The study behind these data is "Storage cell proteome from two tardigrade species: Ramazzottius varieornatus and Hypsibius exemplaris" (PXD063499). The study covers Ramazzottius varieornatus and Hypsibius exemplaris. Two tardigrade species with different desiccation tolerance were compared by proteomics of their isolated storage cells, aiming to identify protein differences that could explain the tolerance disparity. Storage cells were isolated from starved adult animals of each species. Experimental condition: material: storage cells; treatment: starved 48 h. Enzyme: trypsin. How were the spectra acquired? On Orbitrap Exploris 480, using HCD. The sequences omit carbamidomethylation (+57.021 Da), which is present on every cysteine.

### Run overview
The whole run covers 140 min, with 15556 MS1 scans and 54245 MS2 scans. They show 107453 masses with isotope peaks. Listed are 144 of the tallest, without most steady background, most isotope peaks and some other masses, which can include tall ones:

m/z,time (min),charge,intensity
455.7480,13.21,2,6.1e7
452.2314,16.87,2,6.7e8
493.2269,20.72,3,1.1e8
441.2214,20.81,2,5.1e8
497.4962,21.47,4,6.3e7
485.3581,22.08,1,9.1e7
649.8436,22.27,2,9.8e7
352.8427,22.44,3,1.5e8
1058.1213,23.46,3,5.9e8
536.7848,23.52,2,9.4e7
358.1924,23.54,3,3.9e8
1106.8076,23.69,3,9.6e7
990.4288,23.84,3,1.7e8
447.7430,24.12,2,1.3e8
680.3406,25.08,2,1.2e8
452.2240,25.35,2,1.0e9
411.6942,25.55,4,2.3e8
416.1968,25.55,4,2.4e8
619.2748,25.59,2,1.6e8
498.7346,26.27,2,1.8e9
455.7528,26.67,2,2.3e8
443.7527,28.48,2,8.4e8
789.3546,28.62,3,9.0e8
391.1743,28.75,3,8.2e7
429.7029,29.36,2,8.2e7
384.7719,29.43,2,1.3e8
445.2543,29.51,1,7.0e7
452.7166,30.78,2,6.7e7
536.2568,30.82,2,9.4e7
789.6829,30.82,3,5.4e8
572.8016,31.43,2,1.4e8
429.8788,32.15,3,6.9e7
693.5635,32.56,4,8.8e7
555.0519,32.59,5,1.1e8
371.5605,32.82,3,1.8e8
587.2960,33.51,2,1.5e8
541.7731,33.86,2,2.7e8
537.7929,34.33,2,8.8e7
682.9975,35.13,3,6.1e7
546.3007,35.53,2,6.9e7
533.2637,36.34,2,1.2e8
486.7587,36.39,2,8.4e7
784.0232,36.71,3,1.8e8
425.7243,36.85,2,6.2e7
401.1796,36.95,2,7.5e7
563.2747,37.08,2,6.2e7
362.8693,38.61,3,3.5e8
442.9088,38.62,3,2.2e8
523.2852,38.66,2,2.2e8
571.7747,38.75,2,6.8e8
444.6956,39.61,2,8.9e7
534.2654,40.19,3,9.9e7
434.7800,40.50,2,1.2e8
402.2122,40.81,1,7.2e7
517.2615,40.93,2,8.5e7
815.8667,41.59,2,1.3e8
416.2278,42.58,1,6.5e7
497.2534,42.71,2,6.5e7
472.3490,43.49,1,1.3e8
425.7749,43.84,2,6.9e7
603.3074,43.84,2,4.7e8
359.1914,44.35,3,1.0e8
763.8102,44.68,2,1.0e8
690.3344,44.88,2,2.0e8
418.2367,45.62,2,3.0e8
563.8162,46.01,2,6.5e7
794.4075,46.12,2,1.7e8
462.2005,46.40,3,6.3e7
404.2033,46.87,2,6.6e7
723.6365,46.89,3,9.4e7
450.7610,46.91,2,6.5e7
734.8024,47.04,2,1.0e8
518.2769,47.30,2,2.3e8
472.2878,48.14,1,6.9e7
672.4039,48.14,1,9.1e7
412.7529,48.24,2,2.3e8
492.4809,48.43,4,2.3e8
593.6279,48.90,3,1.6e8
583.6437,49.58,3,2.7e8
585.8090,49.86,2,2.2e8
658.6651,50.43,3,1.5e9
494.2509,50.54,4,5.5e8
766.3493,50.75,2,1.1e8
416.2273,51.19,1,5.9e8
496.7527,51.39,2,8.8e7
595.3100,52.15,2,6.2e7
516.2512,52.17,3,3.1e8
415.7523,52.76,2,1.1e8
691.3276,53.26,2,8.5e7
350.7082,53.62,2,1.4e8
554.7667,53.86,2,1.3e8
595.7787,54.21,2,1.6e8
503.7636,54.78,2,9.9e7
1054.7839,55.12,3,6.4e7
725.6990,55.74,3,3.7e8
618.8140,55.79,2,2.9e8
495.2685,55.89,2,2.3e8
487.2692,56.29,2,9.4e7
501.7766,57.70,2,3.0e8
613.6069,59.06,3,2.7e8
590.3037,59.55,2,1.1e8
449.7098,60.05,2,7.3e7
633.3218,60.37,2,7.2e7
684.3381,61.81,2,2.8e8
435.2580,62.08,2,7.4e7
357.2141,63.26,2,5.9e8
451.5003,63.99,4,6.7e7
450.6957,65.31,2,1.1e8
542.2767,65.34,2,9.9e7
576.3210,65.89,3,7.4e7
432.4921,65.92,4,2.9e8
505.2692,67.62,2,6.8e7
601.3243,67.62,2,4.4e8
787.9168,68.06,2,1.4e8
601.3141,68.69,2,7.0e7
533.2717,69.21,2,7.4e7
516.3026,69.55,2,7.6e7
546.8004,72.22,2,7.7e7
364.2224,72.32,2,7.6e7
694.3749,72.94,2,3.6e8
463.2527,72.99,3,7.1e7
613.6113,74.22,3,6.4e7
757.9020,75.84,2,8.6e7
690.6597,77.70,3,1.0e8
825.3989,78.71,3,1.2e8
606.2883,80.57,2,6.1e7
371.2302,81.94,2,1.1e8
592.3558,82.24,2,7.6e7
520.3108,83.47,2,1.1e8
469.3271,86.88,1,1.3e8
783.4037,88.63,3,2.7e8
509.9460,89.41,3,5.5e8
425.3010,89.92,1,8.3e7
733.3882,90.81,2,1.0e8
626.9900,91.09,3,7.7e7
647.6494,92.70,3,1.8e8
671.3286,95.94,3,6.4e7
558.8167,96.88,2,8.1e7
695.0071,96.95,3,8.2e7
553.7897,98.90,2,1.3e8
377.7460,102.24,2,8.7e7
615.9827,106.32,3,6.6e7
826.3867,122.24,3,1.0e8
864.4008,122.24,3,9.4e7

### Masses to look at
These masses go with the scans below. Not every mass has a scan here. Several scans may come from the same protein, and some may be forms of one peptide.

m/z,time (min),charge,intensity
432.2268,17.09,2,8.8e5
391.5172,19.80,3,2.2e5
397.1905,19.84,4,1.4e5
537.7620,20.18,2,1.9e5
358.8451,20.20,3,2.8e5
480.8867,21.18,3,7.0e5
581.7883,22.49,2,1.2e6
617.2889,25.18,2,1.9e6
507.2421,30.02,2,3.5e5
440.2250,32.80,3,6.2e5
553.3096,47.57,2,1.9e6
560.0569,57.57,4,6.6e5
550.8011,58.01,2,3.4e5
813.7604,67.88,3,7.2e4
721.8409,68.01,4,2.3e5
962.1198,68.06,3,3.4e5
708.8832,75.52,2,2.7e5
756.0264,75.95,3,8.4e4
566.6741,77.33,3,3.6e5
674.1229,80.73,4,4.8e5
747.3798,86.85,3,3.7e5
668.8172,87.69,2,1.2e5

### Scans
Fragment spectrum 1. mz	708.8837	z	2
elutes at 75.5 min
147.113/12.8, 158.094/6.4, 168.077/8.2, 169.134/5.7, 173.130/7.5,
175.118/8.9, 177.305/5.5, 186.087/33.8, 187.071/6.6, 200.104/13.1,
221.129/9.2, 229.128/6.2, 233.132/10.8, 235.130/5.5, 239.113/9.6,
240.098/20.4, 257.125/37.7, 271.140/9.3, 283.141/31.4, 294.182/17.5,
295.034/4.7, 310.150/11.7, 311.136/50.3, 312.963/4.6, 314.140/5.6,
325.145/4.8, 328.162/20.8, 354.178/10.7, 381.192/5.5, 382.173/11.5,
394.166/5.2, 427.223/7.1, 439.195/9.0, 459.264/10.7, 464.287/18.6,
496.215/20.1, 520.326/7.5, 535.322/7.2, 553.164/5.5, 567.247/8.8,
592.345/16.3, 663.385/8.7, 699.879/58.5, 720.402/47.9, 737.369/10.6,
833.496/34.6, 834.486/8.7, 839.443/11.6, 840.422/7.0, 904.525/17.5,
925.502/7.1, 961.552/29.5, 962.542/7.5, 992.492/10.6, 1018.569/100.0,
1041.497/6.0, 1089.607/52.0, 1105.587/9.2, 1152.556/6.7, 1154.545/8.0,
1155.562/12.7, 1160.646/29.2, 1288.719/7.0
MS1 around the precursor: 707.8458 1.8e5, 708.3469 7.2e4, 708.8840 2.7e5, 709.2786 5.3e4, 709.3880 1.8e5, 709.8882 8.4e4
Explained peaks: 147.113 (y1) | 158.094 (a2) | 168.077 (b2-H2O) | 186.087 (b2) | 200.104 (internal-GAA) | 229.128 (a3) | 239.113 (b3-H2O) | 240.098 (b3-NH3) | 257.125 (b3) | 271.140 (internal-GAAA) | 294.182 (y2) | 310.150 (b4-H2O) | 311.136 (b4-NH3) | 328.162 (b4) | 381.192 (b5-H2O) | 382.173 (b5-NH3) | 439.195 (b6-NH3) | 464.287 (y4) | 496.215 (b7-NH3) | 535.322 (y5) | 567.247 (b8-NH3) | 592.345 (y6) | 663.385 (y7) | 699.879 (parent-H2O^2+) | 720.402 (y8) | 833.496 (y9) | 904.525 (y10) | 961.552 (y11) | 992.492 (b14-H2O) | 1018.569 (y12) | 1089.607 (y13) | 1105.587 (b15-H2O) | 1160.646 (y14) | 1288.719 (y16)
Sequence: QGAAAGGALGAGAGLFK (99%)
Protein: Glycine zipper domain-containing protein (RvY_16579-2, A0A1D1W1P0)

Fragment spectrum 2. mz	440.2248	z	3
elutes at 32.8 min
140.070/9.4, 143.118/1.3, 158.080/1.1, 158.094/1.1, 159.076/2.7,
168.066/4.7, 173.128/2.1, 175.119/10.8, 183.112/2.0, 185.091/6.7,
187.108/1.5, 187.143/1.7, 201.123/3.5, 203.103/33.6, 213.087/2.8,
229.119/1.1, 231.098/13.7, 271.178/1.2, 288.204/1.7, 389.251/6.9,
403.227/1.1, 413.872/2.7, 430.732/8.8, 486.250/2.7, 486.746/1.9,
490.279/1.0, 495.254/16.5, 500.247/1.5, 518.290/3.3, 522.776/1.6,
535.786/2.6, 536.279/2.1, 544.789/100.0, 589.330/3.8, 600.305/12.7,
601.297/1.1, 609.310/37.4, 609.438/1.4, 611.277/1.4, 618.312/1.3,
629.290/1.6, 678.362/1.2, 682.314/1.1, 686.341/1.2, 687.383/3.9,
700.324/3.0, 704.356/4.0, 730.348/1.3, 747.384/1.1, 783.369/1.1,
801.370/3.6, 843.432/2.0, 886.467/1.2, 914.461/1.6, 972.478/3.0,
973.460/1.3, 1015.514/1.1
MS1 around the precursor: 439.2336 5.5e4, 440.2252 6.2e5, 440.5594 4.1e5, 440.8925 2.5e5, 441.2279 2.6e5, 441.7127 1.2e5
Explained peaks: 158.094 (y1-NH3) | 175.119 (y1) | 201.123 (internal-EV-CO) | 203.103 (a2) | 213.087 (b2-H2O) | 229.119 (internal-EV) | 231.098 (b2) | 271.178 (y2-NH3) | 288.204 (y2) | 389.251 (y3) | 430.732 (y7^2+) | 486.250 (y8-H2O^2+) | 486.746 (y8-NH3^2+) | 495.254 (y8^2+) | 500.247 (internal-VERD) | 518.290 (y4) | 535.786 (y9-H2O^2+) | 536.279 (y9-NH3^2+) | 544.789 (y9^2+) | 589.330 (y5) | 600.305 (y10-H2O^2+) | 609.310 (y10^2+) | 686.341 (y6-H2O) | 704.356 (y6) | 783.369 (b7-H2O) | 801.370 (b7) | 843.432 (y7-NH3) | 972.478 (y8-NH3)
Sequence: TEVERDAETIR (99%)
Protein: CAHS14 (RvY_16824-1, A0A1D1VZY1)

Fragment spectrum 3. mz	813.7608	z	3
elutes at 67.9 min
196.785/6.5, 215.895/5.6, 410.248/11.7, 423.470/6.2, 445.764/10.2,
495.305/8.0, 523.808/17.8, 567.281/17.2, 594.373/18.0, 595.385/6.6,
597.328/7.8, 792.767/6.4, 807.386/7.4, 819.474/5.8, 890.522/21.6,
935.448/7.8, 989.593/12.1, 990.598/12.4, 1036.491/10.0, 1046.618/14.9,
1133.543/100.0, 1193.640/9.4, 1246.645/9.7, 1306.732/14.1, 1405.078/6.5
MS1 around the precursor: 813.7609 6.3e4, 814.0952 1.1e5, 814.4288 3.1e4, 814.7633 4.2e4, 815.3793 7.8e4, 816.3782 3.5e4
Explained peaks: 410.248 (b9^2+) | 445.764 (b10^2+) | 495.305 (b5) | 523.808 (b12^2+) | 567.281 (y10^2+) | 594.373 (b6) | 597.328 (b13^2+) | 807.386 (y7) | 890.522 (b10) | 935.448 (y8) | 989.593 (b11) | 990.598 (b11 M+1) | 1036.491 (y9) | 1046.618 (b12) | 1133.543 (y10) | 1193.640 (b13) | 1306.732 (b14)
Sequence: RPAGLVPGAAVGM[Oxidation]IPTQSSETEVR (90%)
Protein: CAHS14 (RvY_16824-1, A0A1D1VZY1)

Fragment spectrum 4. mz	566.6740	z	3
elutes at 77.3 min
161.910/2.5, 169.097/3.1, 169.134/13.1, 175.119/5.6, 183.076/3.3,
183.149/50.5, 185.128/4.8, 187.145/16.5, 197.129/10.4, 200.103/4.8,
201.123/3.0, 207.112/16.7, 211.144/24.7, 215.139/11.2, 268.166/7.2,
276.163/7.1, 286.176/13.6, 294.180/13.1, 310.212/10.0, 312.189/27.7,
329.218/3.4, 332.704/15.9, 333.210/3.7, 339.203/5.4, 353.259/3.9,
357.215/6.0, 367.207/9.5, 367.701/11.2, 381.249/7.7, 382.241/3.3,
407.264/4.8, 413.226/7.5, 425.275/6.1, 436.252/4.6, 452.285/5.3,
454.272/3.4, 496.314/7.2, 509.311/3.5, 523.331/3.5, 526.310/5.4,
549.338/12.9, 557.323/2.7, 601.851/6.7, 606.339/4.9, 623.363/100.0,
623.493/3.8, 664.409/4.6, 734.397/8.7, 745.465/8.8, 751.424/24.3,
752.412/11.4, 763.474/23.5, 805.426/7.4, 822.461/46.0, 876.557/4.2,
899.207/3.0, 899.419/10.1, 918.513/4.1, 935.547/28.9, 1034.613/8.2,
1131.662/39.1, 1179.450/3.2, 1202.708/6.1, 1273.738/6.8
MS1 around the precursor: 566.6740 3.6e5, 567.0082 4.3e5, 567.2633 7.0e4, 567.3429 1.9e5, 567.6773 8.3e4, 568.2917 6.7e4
Explained peaks: 169.097 (internal-AP) | 169.134 (internal-PV-CO) | 175.119 (y1) | 183.149 (a2) | 185.128 (internal-IA) | 187.145 (internal-LT-CO) | 197.129 (internal-PV) | 200.103 (internal-AQ) | 211.144 (b2) | 215.139 (internal-LT) | 268.166 (internal-APV) | 286.176 (internal-TIA) | 294.180 (b3-H2O) | 310.212 (internal-PVL) | 312.189 (b3) | 339.203 (internal-QPI) | 357.215 (internal-TIAA) | 367.207 (y6-H2O^2+) | 367.701 (y6-NH3^2+) | 381.249 (internal-APVL) | 407.264 (b4-H2O) | 413.226 (y3) | 425.275 (b4) | 496.314 (b5) | 509.311 (internal-PVLAQ) | 526.310 (y4) | 549.338 (b6-H2O) | 601.851 (y11^2+) | 606.339 (y5-NH3) | 623.363 (y5) | 664.409 (b7) | 734.397 (y6-NH3) | 745.465 (b8-H2O) | 751.424 (y6) | 763.474 (b8) | 805.426 (y7-NH3) | 822.461 (y7) | 876.557 (b9) | 918.513 (y8-NH3) | 935.547 (y8) | 1034.613 (y9) | 1131.662 (y10) | 1202.708 (y11) | 1273.738 (y12)
Sequence: PLTIAAPVLAQPIHTR (99%)
Protein: CAHS14 (RvY_16824-1, A0A1D1VZY1)

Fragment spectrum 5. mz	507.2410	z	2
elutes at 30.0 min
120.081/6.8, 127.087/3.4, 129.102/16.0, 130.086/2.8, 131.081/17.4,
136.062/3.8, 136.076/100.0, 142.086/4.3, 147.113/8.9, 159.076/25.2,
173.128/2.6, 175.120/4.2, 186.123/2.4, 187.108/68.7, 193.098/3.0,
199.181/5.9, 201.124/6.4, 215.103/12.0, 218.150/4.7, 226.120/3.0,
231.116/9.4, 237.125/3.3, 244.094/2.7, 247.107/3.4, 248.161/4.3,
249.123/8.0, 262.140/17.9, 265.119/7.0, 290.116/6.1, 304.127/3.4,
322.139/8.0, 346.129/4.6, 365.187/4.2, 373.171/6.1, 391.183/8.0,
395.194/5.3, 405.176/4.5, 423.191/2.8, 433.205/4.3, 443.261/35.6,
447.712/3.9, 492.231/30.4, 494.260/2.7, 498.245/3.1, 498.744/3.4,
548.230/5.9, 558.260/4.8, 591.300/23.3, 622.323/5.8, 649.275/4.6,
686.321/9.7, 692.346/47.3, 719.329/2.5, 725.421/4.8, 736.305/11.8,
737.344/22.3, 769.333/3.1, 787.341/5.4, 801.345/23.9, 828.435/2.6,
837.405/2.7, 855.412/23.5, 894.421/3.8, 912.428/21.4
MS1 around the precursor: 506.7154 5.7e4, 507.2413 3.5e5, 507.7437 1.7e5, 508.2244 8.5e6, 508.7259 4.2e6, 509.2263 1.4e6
Explained peaks: 129.102 (y1-H2O) | 130.086 (y1-NH3) | 131.081 (a2) | 136.076 (immonium Y) | 147.113 (y1) | 159.076 (b2) | 173.128 (internal-TV-CO) | 201.124 (internal-TV) | 237.125 (internal-YT-CO) | 247.107 (internal-YT-H2O) | 262.140 (y2) | 265.119 (internal-YT) | 304.127 (b3-H2O) | 322.139 (b3) | 373.171 (y3-H2O) | 391.183 (y3) | 395.194 (a4) | 405.176 (b4-H2O) | 423.191 (b4) | 447.712 (y8-H2O^2+) | 492.231 (y4) | 591.300 (y5) | 692.346 (y6) | 837.405 (y7-H2O) | 855.412 (y7) | 894.421 (y8-H2O) | 912.428 (y8)
Sequence: TGYTVTEDK (99%)
Protein: CAHS14 (RvY_16824-1, A0A1D1VZY1)

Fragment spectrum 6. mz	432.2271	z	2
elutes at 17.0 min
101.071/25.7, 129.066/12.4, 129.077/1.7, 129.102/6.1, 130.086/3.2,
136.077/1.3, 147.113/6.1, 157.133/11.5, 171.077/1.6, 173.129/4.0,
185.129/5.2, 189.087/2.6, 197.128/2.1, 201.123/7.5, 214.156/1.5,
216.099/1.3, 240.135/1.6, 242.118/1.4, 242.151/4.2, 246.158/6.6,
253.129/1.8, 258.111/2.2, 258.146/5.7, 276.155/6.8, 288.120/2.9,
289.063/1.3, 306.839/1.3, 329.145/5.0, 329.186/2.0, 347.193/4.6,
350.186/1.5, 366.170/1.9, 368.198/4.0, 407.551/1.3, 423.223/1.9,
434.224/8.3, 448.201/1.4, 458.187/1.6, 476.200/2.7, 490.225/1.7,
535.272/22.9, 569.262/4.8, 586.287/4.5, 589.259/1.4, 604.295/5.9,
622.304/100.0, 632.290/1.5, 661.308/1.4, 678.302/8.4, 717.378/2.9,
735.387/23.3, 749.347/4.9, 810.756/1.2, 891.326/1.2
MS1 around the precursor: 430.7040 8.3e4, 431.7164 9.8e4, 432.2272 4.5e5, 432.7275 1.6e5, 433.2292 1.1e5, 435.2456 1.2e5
Explained peaks: 101.071 (a2) | 129.066 (b2) | 129.102 (y1-H2O) | 130.086 (y1-NH3) | 147.113 (y1) | 157.133 (internal-AI-CO) | 171.077 (internal-ST-H2O) | 173.129 (internal-IS-CO) | 185.129 (internal-AI) | 189.087 (internal-ST) | 201.123 (internal-IS) | 214.156 (a3) | 242.151 (b3) | 258.146 (y2-H2O) | 276.155 (y2) | 288.120 (internal-SAE) | 347.193 (y3) | 368.198 (y7^2+) | 423.223 (parent-H2O^2+) | 434.224 (y4) | 535.272 (y5) | 604.295 (y6-H2O) | 622.304 (y6) | 717.378 (y7-H2O) | 735.387 (y7)
Sequence: GAISTSAEK (99%)
Protein: CAHS14 (RvY_16824-1, A0A1D1VZY1)

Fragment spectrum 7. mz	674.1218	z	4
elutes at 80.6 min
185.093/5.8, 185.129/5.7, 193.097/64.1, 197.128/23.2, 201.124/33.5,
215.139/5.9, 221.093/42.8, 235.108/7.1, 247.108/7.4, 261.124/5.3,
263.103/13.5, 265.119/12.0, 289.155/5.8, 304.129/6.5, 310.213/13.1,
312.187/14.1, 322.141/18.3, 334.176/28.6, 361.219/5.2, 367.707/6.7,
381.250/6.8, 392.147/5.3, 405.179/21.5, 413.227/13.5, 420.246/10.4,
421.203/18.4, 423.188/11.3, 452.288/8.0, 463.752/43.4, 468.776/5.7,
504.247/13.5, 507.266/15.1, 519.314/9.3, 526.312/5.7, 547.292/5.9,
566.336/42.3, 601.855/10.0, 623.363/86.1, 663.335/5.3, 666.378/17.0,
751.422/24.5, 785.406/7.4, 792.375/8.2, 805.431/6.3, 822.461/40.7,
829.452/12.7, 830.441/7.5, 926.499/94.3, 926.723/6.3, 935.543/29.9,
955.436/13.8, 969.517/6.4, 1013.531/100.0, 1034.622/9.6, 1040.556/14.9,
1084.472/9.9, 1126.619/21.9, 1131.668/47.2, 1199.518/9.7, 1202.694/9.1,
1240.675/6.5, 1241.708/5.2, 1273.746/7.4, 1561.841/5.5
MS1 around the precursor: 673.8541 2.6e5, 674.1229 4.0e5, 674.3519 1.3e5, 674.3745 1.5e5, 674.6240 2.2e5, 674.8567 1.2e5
Explained peaks: 304.129 (b3-H2O) | 310.213 (internal-PVL) | 312.187 (y5^2+) | 322.141 (b3) | 367.707 (y6-NH3^2+) | 381.250 (internal-APVL) | 405.179 (b4-H2O) | 413.227 (y3) | 423.188 (b4) | 504.247 (b5-H2O) | 526.312 (y4) | 566.336 (y10^2+) | 601.855 (y11^2+) | 623.363 (y5) | 751.422 (y6) | 805.431 (y7-NH3) | 822.461 (y7) | 935.543 (y8) | 1034.622 (y9) | 1131.668 (y10) | 1202.694 (y11) | 1273.746 (y12)
Sequence: TGYTVTEDKPLTIAAPVLAQPIHTR as its M+1 isotope (98%)
Protein: CAHS14 (RvY_16824-1, A0A1D1VZY1)

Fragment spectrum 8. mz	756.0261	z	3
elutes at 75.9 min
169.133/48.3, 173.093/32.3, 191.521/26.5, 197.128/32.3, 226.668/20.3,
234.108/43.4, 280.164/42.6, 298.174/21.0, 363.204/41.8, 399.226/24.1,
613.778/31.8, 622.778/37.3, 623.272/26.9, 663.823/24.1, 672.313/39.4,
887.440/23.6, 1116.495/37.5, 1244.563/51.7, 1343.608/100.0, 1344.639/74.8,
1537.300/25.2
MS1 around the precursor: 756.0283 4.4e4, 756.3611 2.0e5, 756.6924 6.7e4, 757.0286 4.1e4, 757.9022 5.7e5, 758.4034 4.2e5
Explained peaks: 169.133 (internal-VP-CO) | 173.093 (b2) | 197.128 (internal-VP) | 234.108 (y2) | 280.164 (internal-PVT-H2O) | 298.174 (internal-PVT) | 613.778 (b11-H2O^2+) | 622.778 (b11^2+) | 672.313 (b12^2+) | 1116.495 (b10) | 1244.563 (b11) | 1343.608 (b12)
Sequence: TATQSETHM[Oxidation]IQVPVTTFGSTN (85%)
Protein: CAHS14 (RvY_16824-1, A0A1D1VZY1)

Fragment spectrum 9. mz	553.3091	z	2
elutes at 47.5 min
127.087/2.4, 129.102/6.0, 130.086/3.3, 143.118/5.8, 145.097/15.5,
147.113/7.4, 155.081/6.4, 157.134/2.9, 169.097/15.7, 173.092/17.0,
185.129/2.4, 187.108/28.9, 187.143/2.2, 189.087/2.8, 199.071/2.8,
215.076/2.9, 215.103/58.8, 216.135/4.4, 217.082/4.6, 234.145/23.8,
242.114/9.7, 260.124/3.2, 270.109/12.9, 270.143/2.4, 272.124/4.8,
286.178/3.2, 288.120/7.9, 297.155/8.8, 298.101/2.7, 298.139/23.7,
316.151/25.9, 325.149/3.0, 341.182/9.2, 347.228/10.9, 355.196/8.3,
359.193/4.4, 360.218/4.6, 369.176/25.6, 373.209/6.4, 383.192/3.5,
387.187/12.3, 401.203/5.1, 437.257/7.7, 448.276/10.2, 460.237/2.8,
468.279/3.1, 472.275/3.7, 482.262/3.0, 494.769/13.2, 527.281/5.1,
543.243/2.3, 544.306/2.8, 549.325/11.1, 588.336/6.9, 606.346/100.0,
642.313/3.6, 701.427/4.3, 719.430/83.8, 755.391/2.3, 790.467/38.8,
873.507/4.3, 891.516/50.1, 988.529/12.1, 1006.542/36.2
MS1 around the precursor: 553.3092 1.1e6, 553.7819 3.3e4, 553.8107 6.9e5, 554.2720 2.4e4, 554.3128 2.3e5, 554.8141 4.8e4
Explained peaks: 129.102 (y1-H2O) | 130.086 (y1-NH3) | 145.097 (internal-TA-CO) | 147.113 (y1) | 155.081 (internal-TA-H2O) | 157.134 (internal-AI-CO) | 173.092 (internal-TA) | 185.129 (internal-AI) | 187.108 (a2) | 189.087 (internal-DT-CO) | 199.071 (internal-DT-H2O) | 215.103 (b2) | 216.135 (y2-H2O) | 217.082 (internal-DT) | 234.145 (y2) | 242.114 (internal-GTT-H2O) | 260.124 (internal-GTT) | 270.109 (internal-DTA-H2O) | 286.178 (internal-TAI) | 288.120 (internal-DTA) | 298.139 (b3-H2O) | 316.151 (b3) | 347.228 (y3) | 359.193 (a4) | 360.218 (y7^2+) | 369.176 (b4-H2O) | 373.209 (internal-IGTT) | 387.187 (b4) | 401.203 (internal-DTAI) | 437.257 (y9-H2O^2+) | 448.276 (y4) | 482.262 (b5-H2O) | 494.769 (y10-H2O^2+) | 544.306 (parent-H2O^2+) | 549.325 (y5) | 588.336 (y6-H2O) | 606.346 (y6) | 719.430 (y7) | 790.467 (y8) | 873.507 (y9-H2O) | 891.516 (y9) | 988.529 (y10-H2O) | 1006.542 (y10)
Sequence: VDTAIGTTISK (99%)
Protein: CAHS14 (RvY_16824-1, A0A1D1VZY1)

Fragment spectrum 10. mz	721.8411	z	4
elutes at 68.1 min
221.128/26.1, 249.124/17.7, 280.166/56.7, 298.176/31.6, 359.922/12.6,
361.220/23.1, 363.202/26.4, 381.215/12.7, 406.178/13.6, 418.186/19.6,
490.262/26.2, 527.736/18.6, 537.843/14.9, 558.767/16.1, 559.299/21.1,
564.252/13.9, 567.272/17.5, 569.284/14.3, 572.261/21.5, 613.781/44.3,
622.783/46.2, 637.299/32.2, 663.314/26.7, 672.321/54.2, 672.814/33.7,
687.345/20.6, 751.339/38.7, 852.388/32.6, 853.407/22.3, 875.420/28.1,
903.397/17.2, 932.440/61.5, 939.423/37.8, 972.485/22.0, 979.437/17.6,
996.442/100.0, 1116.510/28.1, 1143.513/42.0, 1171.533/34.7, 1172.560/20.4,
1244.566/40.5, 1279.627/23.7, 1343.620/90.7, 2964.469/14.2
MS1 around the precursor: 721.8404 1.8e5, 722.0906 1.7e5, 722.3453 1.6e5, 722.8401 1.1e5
Against scan 8, this peptide measures about 618.28 Da heavier. Shared peaks include that scan's b10, b11, b11^2+, b12 and b12^2+. Moved by the same mass: that scan's y2 to 852.388 (y7 here).
Explained peaks: 221.128 (internal-TF-CO) | 249.124 (internal-TF) | 280.166 (internal-PVT-H2O) | 298.176 (internal-PVT) | 361.220 (y3) | 418.186 (y7-NH3^2+) | 490.262 (y4) | 572.261 (y10^2+) | 613.781 (b11-H2O^2+) | 622.783 (b11^2+) | 637.299 (y5) | 663.314 (b12-H2O^2+) | 672.321 (b12^2+) | 687.345 (y6-CH4SO) | 751.339 (y6) | 852.388 (y7) | 875.420 (y8-CH4SO) | 932.440 (y9-CH4SO) | 939.423 (y8) | 996.442 (y9) | 1116.510 (b10) | 1143.513 (y10) | 1244.566 (b11) | 1279.627 (b12-CH4SO) | 1343.620 (b12)
Sequence: TATQSETHM[Oxidation]IQVPVTTFGSTNM[Oxidation]ESVR (90%)
Protein: CAHS14 (RvY_16824-1, A0A1D1VZY1)

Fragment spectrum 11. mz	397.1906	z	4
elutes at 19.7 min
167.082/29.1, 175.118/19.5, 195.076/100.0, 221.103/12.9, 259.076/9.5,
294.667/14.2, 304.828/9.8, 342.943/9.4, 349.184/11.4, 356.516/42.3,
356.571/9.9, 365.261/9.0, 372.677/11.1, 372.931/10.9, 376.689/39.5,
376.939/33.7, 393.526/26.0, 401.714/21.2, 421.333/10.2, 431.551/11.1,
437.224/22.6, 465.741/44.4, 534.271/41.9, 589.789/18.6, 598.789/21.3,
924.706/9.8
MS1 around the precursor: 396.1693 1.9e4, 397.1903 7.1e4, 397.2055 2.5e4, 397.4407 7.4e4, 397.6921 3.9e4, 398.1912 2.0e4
Explained peaks: 175.118 (y1) | 259.076 (b2-H2O) | 294.667 (y4^2+) | 356.516 (y8^3+) | 401.714 (y6^2+) | 437.224 (y10^3+) | 465.741 (y7^2+) | 534.271 (y8^2+) | 589.789 (y9-H2O^2+) | 598.789 (y9^2+)
Sequence: EM[Oxidation]IEHQVDRQER (98%)
Protein: CAHS14 (RvY_16824-1, A0A1D1VZY1)

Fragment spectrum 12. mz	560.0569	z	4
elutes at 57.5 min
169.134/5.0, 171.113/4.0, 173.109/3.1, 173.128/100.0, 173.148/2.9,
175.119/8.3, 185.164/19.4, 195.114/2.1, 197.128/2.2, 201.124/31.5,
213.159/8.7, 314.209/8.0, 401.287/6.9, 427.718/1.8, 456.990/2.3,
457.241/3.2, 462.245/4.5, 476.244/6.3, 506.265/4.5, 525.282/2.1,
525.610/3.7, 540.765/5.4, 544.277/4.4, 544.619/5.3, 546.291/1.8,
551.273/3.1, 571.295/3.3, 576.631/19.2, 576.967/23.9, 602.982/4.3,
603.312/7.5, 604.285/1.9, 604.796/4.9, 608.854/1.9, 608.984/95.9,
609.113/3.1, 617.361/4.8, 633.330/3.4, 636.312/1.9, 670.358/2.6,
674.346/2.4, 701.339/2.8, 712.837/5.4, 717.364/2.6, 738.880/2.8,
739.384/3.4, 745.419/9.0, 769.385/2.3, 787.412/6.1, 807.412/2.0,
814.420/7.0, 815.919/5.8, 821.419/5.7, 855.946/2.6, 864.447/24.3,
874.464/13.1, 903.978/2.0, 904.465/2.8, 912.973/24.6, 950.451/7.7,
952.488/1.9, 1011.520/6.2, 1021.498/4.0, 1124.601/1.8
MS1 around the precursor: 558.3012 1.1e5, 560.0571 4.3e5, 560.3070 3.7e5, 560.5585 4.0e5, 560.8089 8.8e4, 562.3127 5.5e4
Explained peaks: 169.134 (internal-VP-CO) | 173.128 (a2) | 175.119 (y1) | 185.164 (internal-VI-CO) | 195.114 (internal-PP) | 197.128 (internal-VP) | 201.124 (b2) | 213.159 (internal-VI) | 314.209 (b3) | 401.287 (y3) | 506.265 (y8^2+) | 525.282 (y13^3+) | 544.277 (y14^3+) | 576.631 (y15^3+) | 576.967 (y15^3+ M+1) | 604.285 (internal-PGPHSQ) | 608.984 (y16^3+) | 617.361 (y5) | 670.358 (y11^2+) | 738.880 (y12^2+) | 739.384 (y12^2+ M+1) | 745.419 (y6) | 787.412 (y13^2+) | 807.412 (y14-NH3^2+) | 815.919 (y14^2+) | 864.447 (y15^2+) | 874.464 (y7) | 903.978 (y16-H2O^2+) | 904.465 (y16-NH3^2+) | 912.973 (y16^2+) | 1011.520 (y8) | 1124.601 (y9)
Sequence: TVIVPPGPHSQIHEQTDIIR (99%)
Protein: CAHS14 (RvY_16824-1, A0A1D1VZY1)

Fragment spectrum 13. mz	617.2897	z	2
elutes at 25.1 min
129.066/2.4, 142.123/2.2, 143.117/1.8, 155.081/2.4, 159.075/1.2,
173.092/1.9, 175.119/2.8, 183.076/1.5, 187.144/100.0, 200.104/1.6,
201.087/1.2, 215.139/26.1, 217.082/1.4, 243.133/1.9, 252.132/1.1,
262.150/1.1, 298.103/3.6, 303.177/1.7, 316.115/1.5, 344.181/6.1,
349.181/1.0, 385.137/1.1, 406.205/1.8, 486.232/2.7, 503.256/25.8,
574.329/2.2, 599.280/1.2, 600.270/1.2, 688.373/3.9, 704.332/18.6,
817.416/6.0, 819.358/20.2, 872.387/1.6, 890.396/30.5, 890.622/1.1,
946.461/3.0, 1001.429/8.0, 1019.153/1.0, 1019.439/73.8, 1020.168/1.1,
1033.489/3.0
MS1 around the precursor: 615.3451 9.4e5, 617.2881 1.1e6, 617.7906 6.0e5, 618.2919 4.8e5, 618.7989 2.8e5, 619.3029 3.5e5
Explained peaks: 155.081 (internal-PG) | 173.092 (internal-EA-CO) | 175.119 (y1) | 183.076 (internal-EA-H2O) | 187.144 (a2) | 201.087 (internal-EA) | 215.139 (b2) | 243.133 (internal-IE) | 262.150 (y2) | 298.103 (internal-EAD-H2O) | 316.115 (internal-EAD) | 344.181 (b3) | 349.181 (y3) | 406.205 (y4) | 486.232 (y5-NH3) | 503.256 (y5) | 600.270 (y6-NH3) | 704.332 (y7) | 819.358 (y8) | 872.387 (y9-H2O) | 890.396 (y9) | 1001.429 (y10-H2O) | 1019.439 (y10)
Sequence: TIEADSNPGSSR (99%)
Protein: Glycine zipper domain-containing protein (RvY_16579-2, A0A1D1W1P0)

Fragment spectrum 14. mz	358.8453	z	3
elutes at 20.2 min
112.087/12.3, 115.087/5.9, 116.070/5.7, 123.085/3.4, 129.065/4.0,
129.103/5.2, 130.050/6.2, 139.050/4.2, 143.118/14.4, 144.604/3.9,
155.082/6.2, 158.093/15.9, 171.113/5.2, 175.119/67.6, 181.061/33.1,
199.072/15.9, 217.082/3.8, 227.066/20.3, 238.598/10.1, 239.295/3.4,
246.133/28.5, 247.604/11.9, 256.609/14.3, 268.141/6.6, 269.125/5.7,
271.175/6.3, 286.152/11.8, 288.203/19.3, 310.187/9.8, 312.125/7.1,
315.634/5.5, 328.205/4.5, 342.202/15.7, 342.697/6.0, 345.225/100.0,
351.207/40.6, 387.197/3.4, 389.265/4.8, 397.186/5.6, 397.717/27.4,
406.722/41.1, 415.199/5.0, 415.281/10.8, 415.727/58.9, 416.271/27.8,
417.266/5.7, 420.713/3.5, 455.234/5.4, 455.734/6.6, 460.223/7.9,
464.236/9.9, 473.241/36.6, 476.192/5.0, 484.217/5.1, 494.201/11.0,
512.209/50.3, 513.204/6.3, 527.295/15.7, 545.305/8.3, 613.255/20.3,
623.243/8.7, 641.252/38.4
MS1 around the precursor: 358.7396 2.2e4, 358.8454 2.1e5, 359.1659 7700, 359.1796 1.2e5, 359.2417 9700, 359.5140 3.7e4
Explained peaks: 112.087 (immonium R-NH3) | 129.065 (internal-AG) | 143.118 (internal-GL-CO) | 144.604 (y2^2+) | 158.093 (y1-NH3) | 171.113 (internal-GL) | 175.119 (y1) | 217.082 (a2) | 227.066 (b2-H2O) | 256.609 (b4-H2O^2+) | 268.141 (internal-ER-H2O) | 271.175 (y2-NH3) | 286.152 (internal-ER) | 288.203 (y2) | 342.202 (y6-H2O^2+) | 342.697 (y6-NH3^2+) | 345.225 (y3) | 351.207 (y6^2+) | 406.722 (y7-H2O^2+) | 415.727 (y7^2+) | 464.236 (y8-H2O^2+) | 473.241 (y8^2+) | 512.209 (b4-H2O) | 527.295 (y5-H2O) | 545.305 (y5) | 641.252 (b5-H2O)
Sequence: EDEREAGLR (98%)
Protein: CAHS14 (RvY_16824-1, A0A1D1VZY1)

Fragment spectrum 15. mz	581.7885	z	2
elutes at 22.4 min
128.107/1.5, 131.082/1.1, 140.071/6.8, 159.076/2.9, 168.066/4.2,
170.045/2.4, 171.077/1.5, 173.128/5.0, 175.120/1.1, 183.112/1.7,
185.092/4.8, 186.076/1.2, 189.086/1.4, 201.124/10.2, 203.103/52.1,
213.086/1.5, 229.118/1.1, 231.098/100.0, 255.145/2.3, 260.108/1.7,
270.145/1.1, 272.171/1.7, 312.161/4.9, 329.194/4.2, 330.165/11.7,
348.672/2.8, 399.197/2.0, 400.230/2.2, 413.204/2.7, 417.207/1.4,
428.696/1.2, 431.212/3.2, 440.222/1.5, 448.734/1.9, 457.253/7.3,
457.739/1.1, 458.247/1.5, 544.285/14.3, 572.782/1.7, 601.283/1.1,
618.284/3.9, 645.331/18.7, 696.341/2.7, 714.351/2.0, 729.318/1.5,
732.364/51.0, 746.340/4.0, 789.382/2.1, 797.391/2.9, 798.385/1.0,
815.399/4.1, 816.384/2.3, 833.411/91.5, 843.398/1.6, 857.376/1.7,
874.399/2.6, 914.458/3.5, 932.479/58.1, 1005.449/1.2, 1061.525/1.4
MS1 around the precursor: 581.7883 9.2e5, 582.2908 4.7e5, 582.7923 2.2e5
Explained peaks: 171.077 (internal-TS-H2O) | 173.128 (internal-VT-CO) | 175.120 (y1) | 183.112 (internal-VT-H2O) | 189.086 (internal-TS) | 201.124 (internal-VT) | 203.103 (a2) | 213.086 (b2-H2O) | 229.118 (internal-EV) | 231.098 (b2) | 255.145 (y2-NH3) | 272.171 (y2) | 329.194 (y3) | 330.165 (b3) | 400.230 (y4) | 413.204 (b4-H2O) | 417.207 (y9^2+) | 431.212 (b4) | 440.222 (y5-NH3) | 457.253 (y5) | 457.739 (y10-H2O^2+) | 544.285 (y6) | 572.782 (parent-H2O^2+) | 601.283 (b6-H2O) | 645.331 (y7) | 714.351 (y8-H2O) | 732.364 (y8) | 815.399 (y9-H2O) | 833.411 (y9) | 932.479 (y10) | 1061.525 (y11)
Sequence: TEVTSTSGAGPR (99%)
Protein: CAHS14 (RvY_16824-1, A0A1D1VZY1)

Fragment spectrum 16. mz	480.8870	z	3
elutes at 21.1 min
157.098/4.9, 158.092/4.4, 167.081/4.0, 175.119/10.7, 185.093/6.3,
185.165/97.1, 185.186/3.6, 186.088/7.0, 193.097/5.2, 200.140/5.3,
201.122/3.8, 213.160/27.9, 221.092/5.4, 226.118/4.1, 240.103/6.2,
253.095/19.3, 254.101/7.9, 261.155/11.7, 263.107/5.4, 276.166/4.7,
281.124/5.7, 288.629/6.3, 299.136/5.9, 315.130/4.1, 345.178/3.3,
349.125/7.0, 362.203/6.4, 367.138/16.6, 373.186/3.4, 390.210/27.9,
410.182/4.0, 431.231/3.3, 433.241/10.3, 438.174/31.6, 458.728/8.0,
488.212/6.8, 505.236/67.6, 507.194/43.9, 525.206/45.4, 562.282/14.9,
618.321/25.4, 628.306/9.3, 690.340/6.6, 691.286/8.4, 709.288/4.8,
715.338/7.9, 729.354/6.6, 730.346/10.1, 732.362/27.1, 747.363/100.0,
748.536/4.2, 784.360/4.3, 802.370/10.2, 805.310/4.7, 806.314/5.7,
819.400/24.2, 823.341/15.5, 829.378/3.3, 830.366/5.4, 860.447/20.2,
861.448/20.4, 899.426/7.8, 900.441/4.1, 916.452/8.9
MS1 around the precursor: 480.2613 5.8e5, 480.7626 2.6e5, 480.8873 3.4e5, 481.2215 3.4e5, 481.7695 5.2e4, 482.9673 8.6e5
Explained peaks: 157.098 (internal-SP-CO) | 158.092 (y1-NH3) | 167.081 (internal-SP-H2O) | 175.119 (y1) | 185.093 (internal-SP) | 186.088 (internal-NA) | 253.095 (b2) | 254.101 (b5-H2O^2+) | 263.107 (b5^2+) | 276.166 (y2) | 281.124 (internal-PSN-H2O) | 299.136 (internal-PSN) | 349.125 (b3-H2O) | 367.138 (b3) | 373.186 (y3-NH3) | 390.210 (y3) | 438.174 (b4) | 458.728 (y8^2+) | 488.212 (y4-NH3) | 505.236 (y4) | 507.194 (b5-H2O) | 525.206 (b5) | 618.321 (y5) | 691.286 (b7-H2O) | 709.288 (b7) | 715.338 (y6-NH3) | 732.362 (y6) | 802.370 (y7-NH3) | 805.310 (b8-H2O) | 806.314 (b8-NH3) | 819.400 (y7) | 823.341 (b8) | 899.426 (y8-NH3) | 916.452 (y8)
Sequence: HDNASPSNIDNTR (99%)
Protein: Glycine zipper domain-containing protein (RvY_16579-2, A0A1D1W1P0)

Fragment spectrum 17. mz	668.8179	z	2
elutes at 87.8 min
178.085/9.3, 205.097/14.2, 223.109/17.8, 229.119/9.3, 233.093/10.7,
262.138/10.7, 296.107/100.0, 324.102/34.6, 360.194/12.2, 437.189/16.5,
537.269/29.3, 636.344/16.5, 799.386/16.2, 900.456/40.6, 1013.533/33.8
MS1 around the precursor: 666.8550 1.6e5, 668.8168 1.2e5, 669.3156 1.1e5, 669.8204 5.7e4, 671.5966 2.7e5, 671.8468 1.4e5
Explained peaks: 262.138 (y2) | 296.107 (a2) | 324.102 (b2) | 437.189 (b3) | 537.269 (y4) | 636.344 (y5) | 799.386 (y6) | 900.456 (y7) | 1013.533 (y8)
Sequence: CYLTYVFQDK (99%)
Protein: Ubiquitin-ribosomal protein eS31 fusion protein (RvY_00564-1, A0A1D1UN41)

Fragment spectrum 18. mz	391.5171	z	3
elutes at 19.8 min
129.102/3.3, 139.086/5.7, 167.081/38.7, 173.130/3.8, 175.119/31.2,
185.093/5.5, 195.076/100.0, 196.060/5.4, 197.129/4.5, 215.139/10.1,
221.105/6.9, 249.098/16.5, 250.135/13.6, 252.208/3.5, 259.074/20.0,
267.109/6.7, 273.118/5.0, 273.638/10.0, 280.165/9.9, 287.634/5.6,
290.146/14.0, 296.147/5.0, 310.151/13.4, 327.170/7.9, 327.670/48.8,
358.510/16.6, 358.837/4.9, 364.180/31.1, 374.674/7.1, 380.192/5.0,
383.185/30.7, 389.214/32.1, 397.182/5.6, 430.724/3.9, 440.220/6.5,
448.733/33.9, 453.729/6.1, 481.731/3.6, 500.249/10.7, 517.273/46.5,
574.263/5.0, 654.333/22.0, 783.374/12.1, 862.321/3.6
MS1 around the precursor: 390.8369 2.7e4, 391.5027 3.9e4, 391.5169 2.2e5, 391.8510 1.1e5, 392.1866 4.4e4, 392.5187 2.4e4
Explained peaks: 175.119 (y1) | 249.098 (internal-EH-H2O) | 250.135 (y4-H2O^2+) | 259.074 (b2-H2O) | 267.109 (internal-EH) | 273.118 (y2-NH3) | 290.146 (y2) | 327.670 (y5^2+) | 380.192 (internal-IEH) | 383.185 (y6-H2O^2+) | 389.214 (y3) | 440.220 (y7-NH3^2+) | 448.733 (y7^2+) | 500.249 (y4-NH3) | 517.273 (y4) | 654.333 (y5) | 783.374 (y6)
Sequence: EM[Oxidation]IEHQVDR (99%)
Protein: CAHS14 (RvY_16824-1, A0A1D1VZY1)

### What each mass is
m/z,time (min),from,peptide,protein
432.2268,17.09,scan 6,GAISTSAEK,CAHS14 (A0A1D1VZY1)
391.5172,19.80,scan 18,EM[Oxidation]IEHQVDR,CAHS14 (A0A1D1VZY1)
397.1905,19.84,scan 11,EM[Oxidation]IEHQVDRQER,CAHS14 (A0A1D1VZY1)
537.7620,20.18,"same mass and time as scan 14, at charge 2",EDEREAGLR,CAHS14 (A0A1D1VZY1)
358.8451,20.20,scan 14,EDEREAGLR,CAHS14 (A0A1D1VZY1)
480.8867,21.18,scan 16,HDNASPSNIDNTR,Glycine zipper domain-containing protein (A0A1D1W1P0)
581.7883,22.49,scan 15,TEVTSTSGAGPR,CAHS14 (A0A1D1VZY1)
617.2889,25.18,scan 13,TIEADSNPGSSR,Glycine zipper domain-containing protein (A0A1D1W1P0)
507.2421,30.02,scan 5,TGYTVTEDK,CAHS14 (A0A1D1VZY1)
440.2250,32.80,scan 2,TEVERDAETIR,CAHS14 (A0A1D1VZY1)
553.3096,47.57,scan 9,VDTAIGTTISK,CAHS14 (A0A1D1VZY1)
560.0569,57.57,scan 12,TVIVPPGPHSQIHEQTDIIR,CAHS14 (A0A1D1VZY1)
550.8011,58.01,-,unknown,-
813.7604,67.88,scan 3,RPAGLVPGAAVGM[Oxidation]IPTQSSETEVR,CAHS14 (A0A1D1VZY1)
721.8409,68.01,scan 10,TATQSETHM[Oxidation]IQVPVTTFGSTNM[Oxidation]ESVR,CAHS14 (A0A1D1VZY1)
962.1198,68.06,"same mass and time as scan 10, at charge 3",TATQSETHM[Oxidation]IQVPVTTFGSTNM[Oxidation]ESVR,CAHS14 (A0A1D1VZY1)
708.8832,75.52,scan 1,QGAAAGGALGAGAGLFK,Glycine zipper domain-containing protein (A0A1D1W1P0)
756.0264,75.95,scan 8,TATQSETHM[Oxidation]IQVPVTTFGSTN,CAHS14 (A0A1D1VZY1)
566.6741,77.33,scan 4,PLTIAAPVLAQPIHTR,CAHS14 (A0A1D1VZY1)
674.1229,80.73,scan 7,TGYTVTEDKPLTIAAPVLAQPIHTR as its M+1 isotope,CAHS14 (A0A1D1VZY1)
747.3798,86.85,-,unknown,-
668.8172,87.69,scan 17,CYLTYVFQDK,Ubiquitin-ribosomal protein eS31 fusion protein (A0A1D1UN41)

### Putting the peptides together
- Scans 1, 13 and 16: 3 peptides of Glycine zipper domain-containing protein (RvY_16579-2, A0A1D1W1P0). These scans cover residues 61-77 and 81-105 of its 117 residues.
- Scans 2, 3, 4, 5, 6, 7, 8, 9, 10, 11, 12, 14, 15 and 18: 14 peptides of CAHS14 (RvY_16824-1, A0A1D1VZY1). These scans cover residues 56-79, 142-153, 160-179, 182-232, 279-287, 293-303, 319-330 and 367-386 of its 413 residues.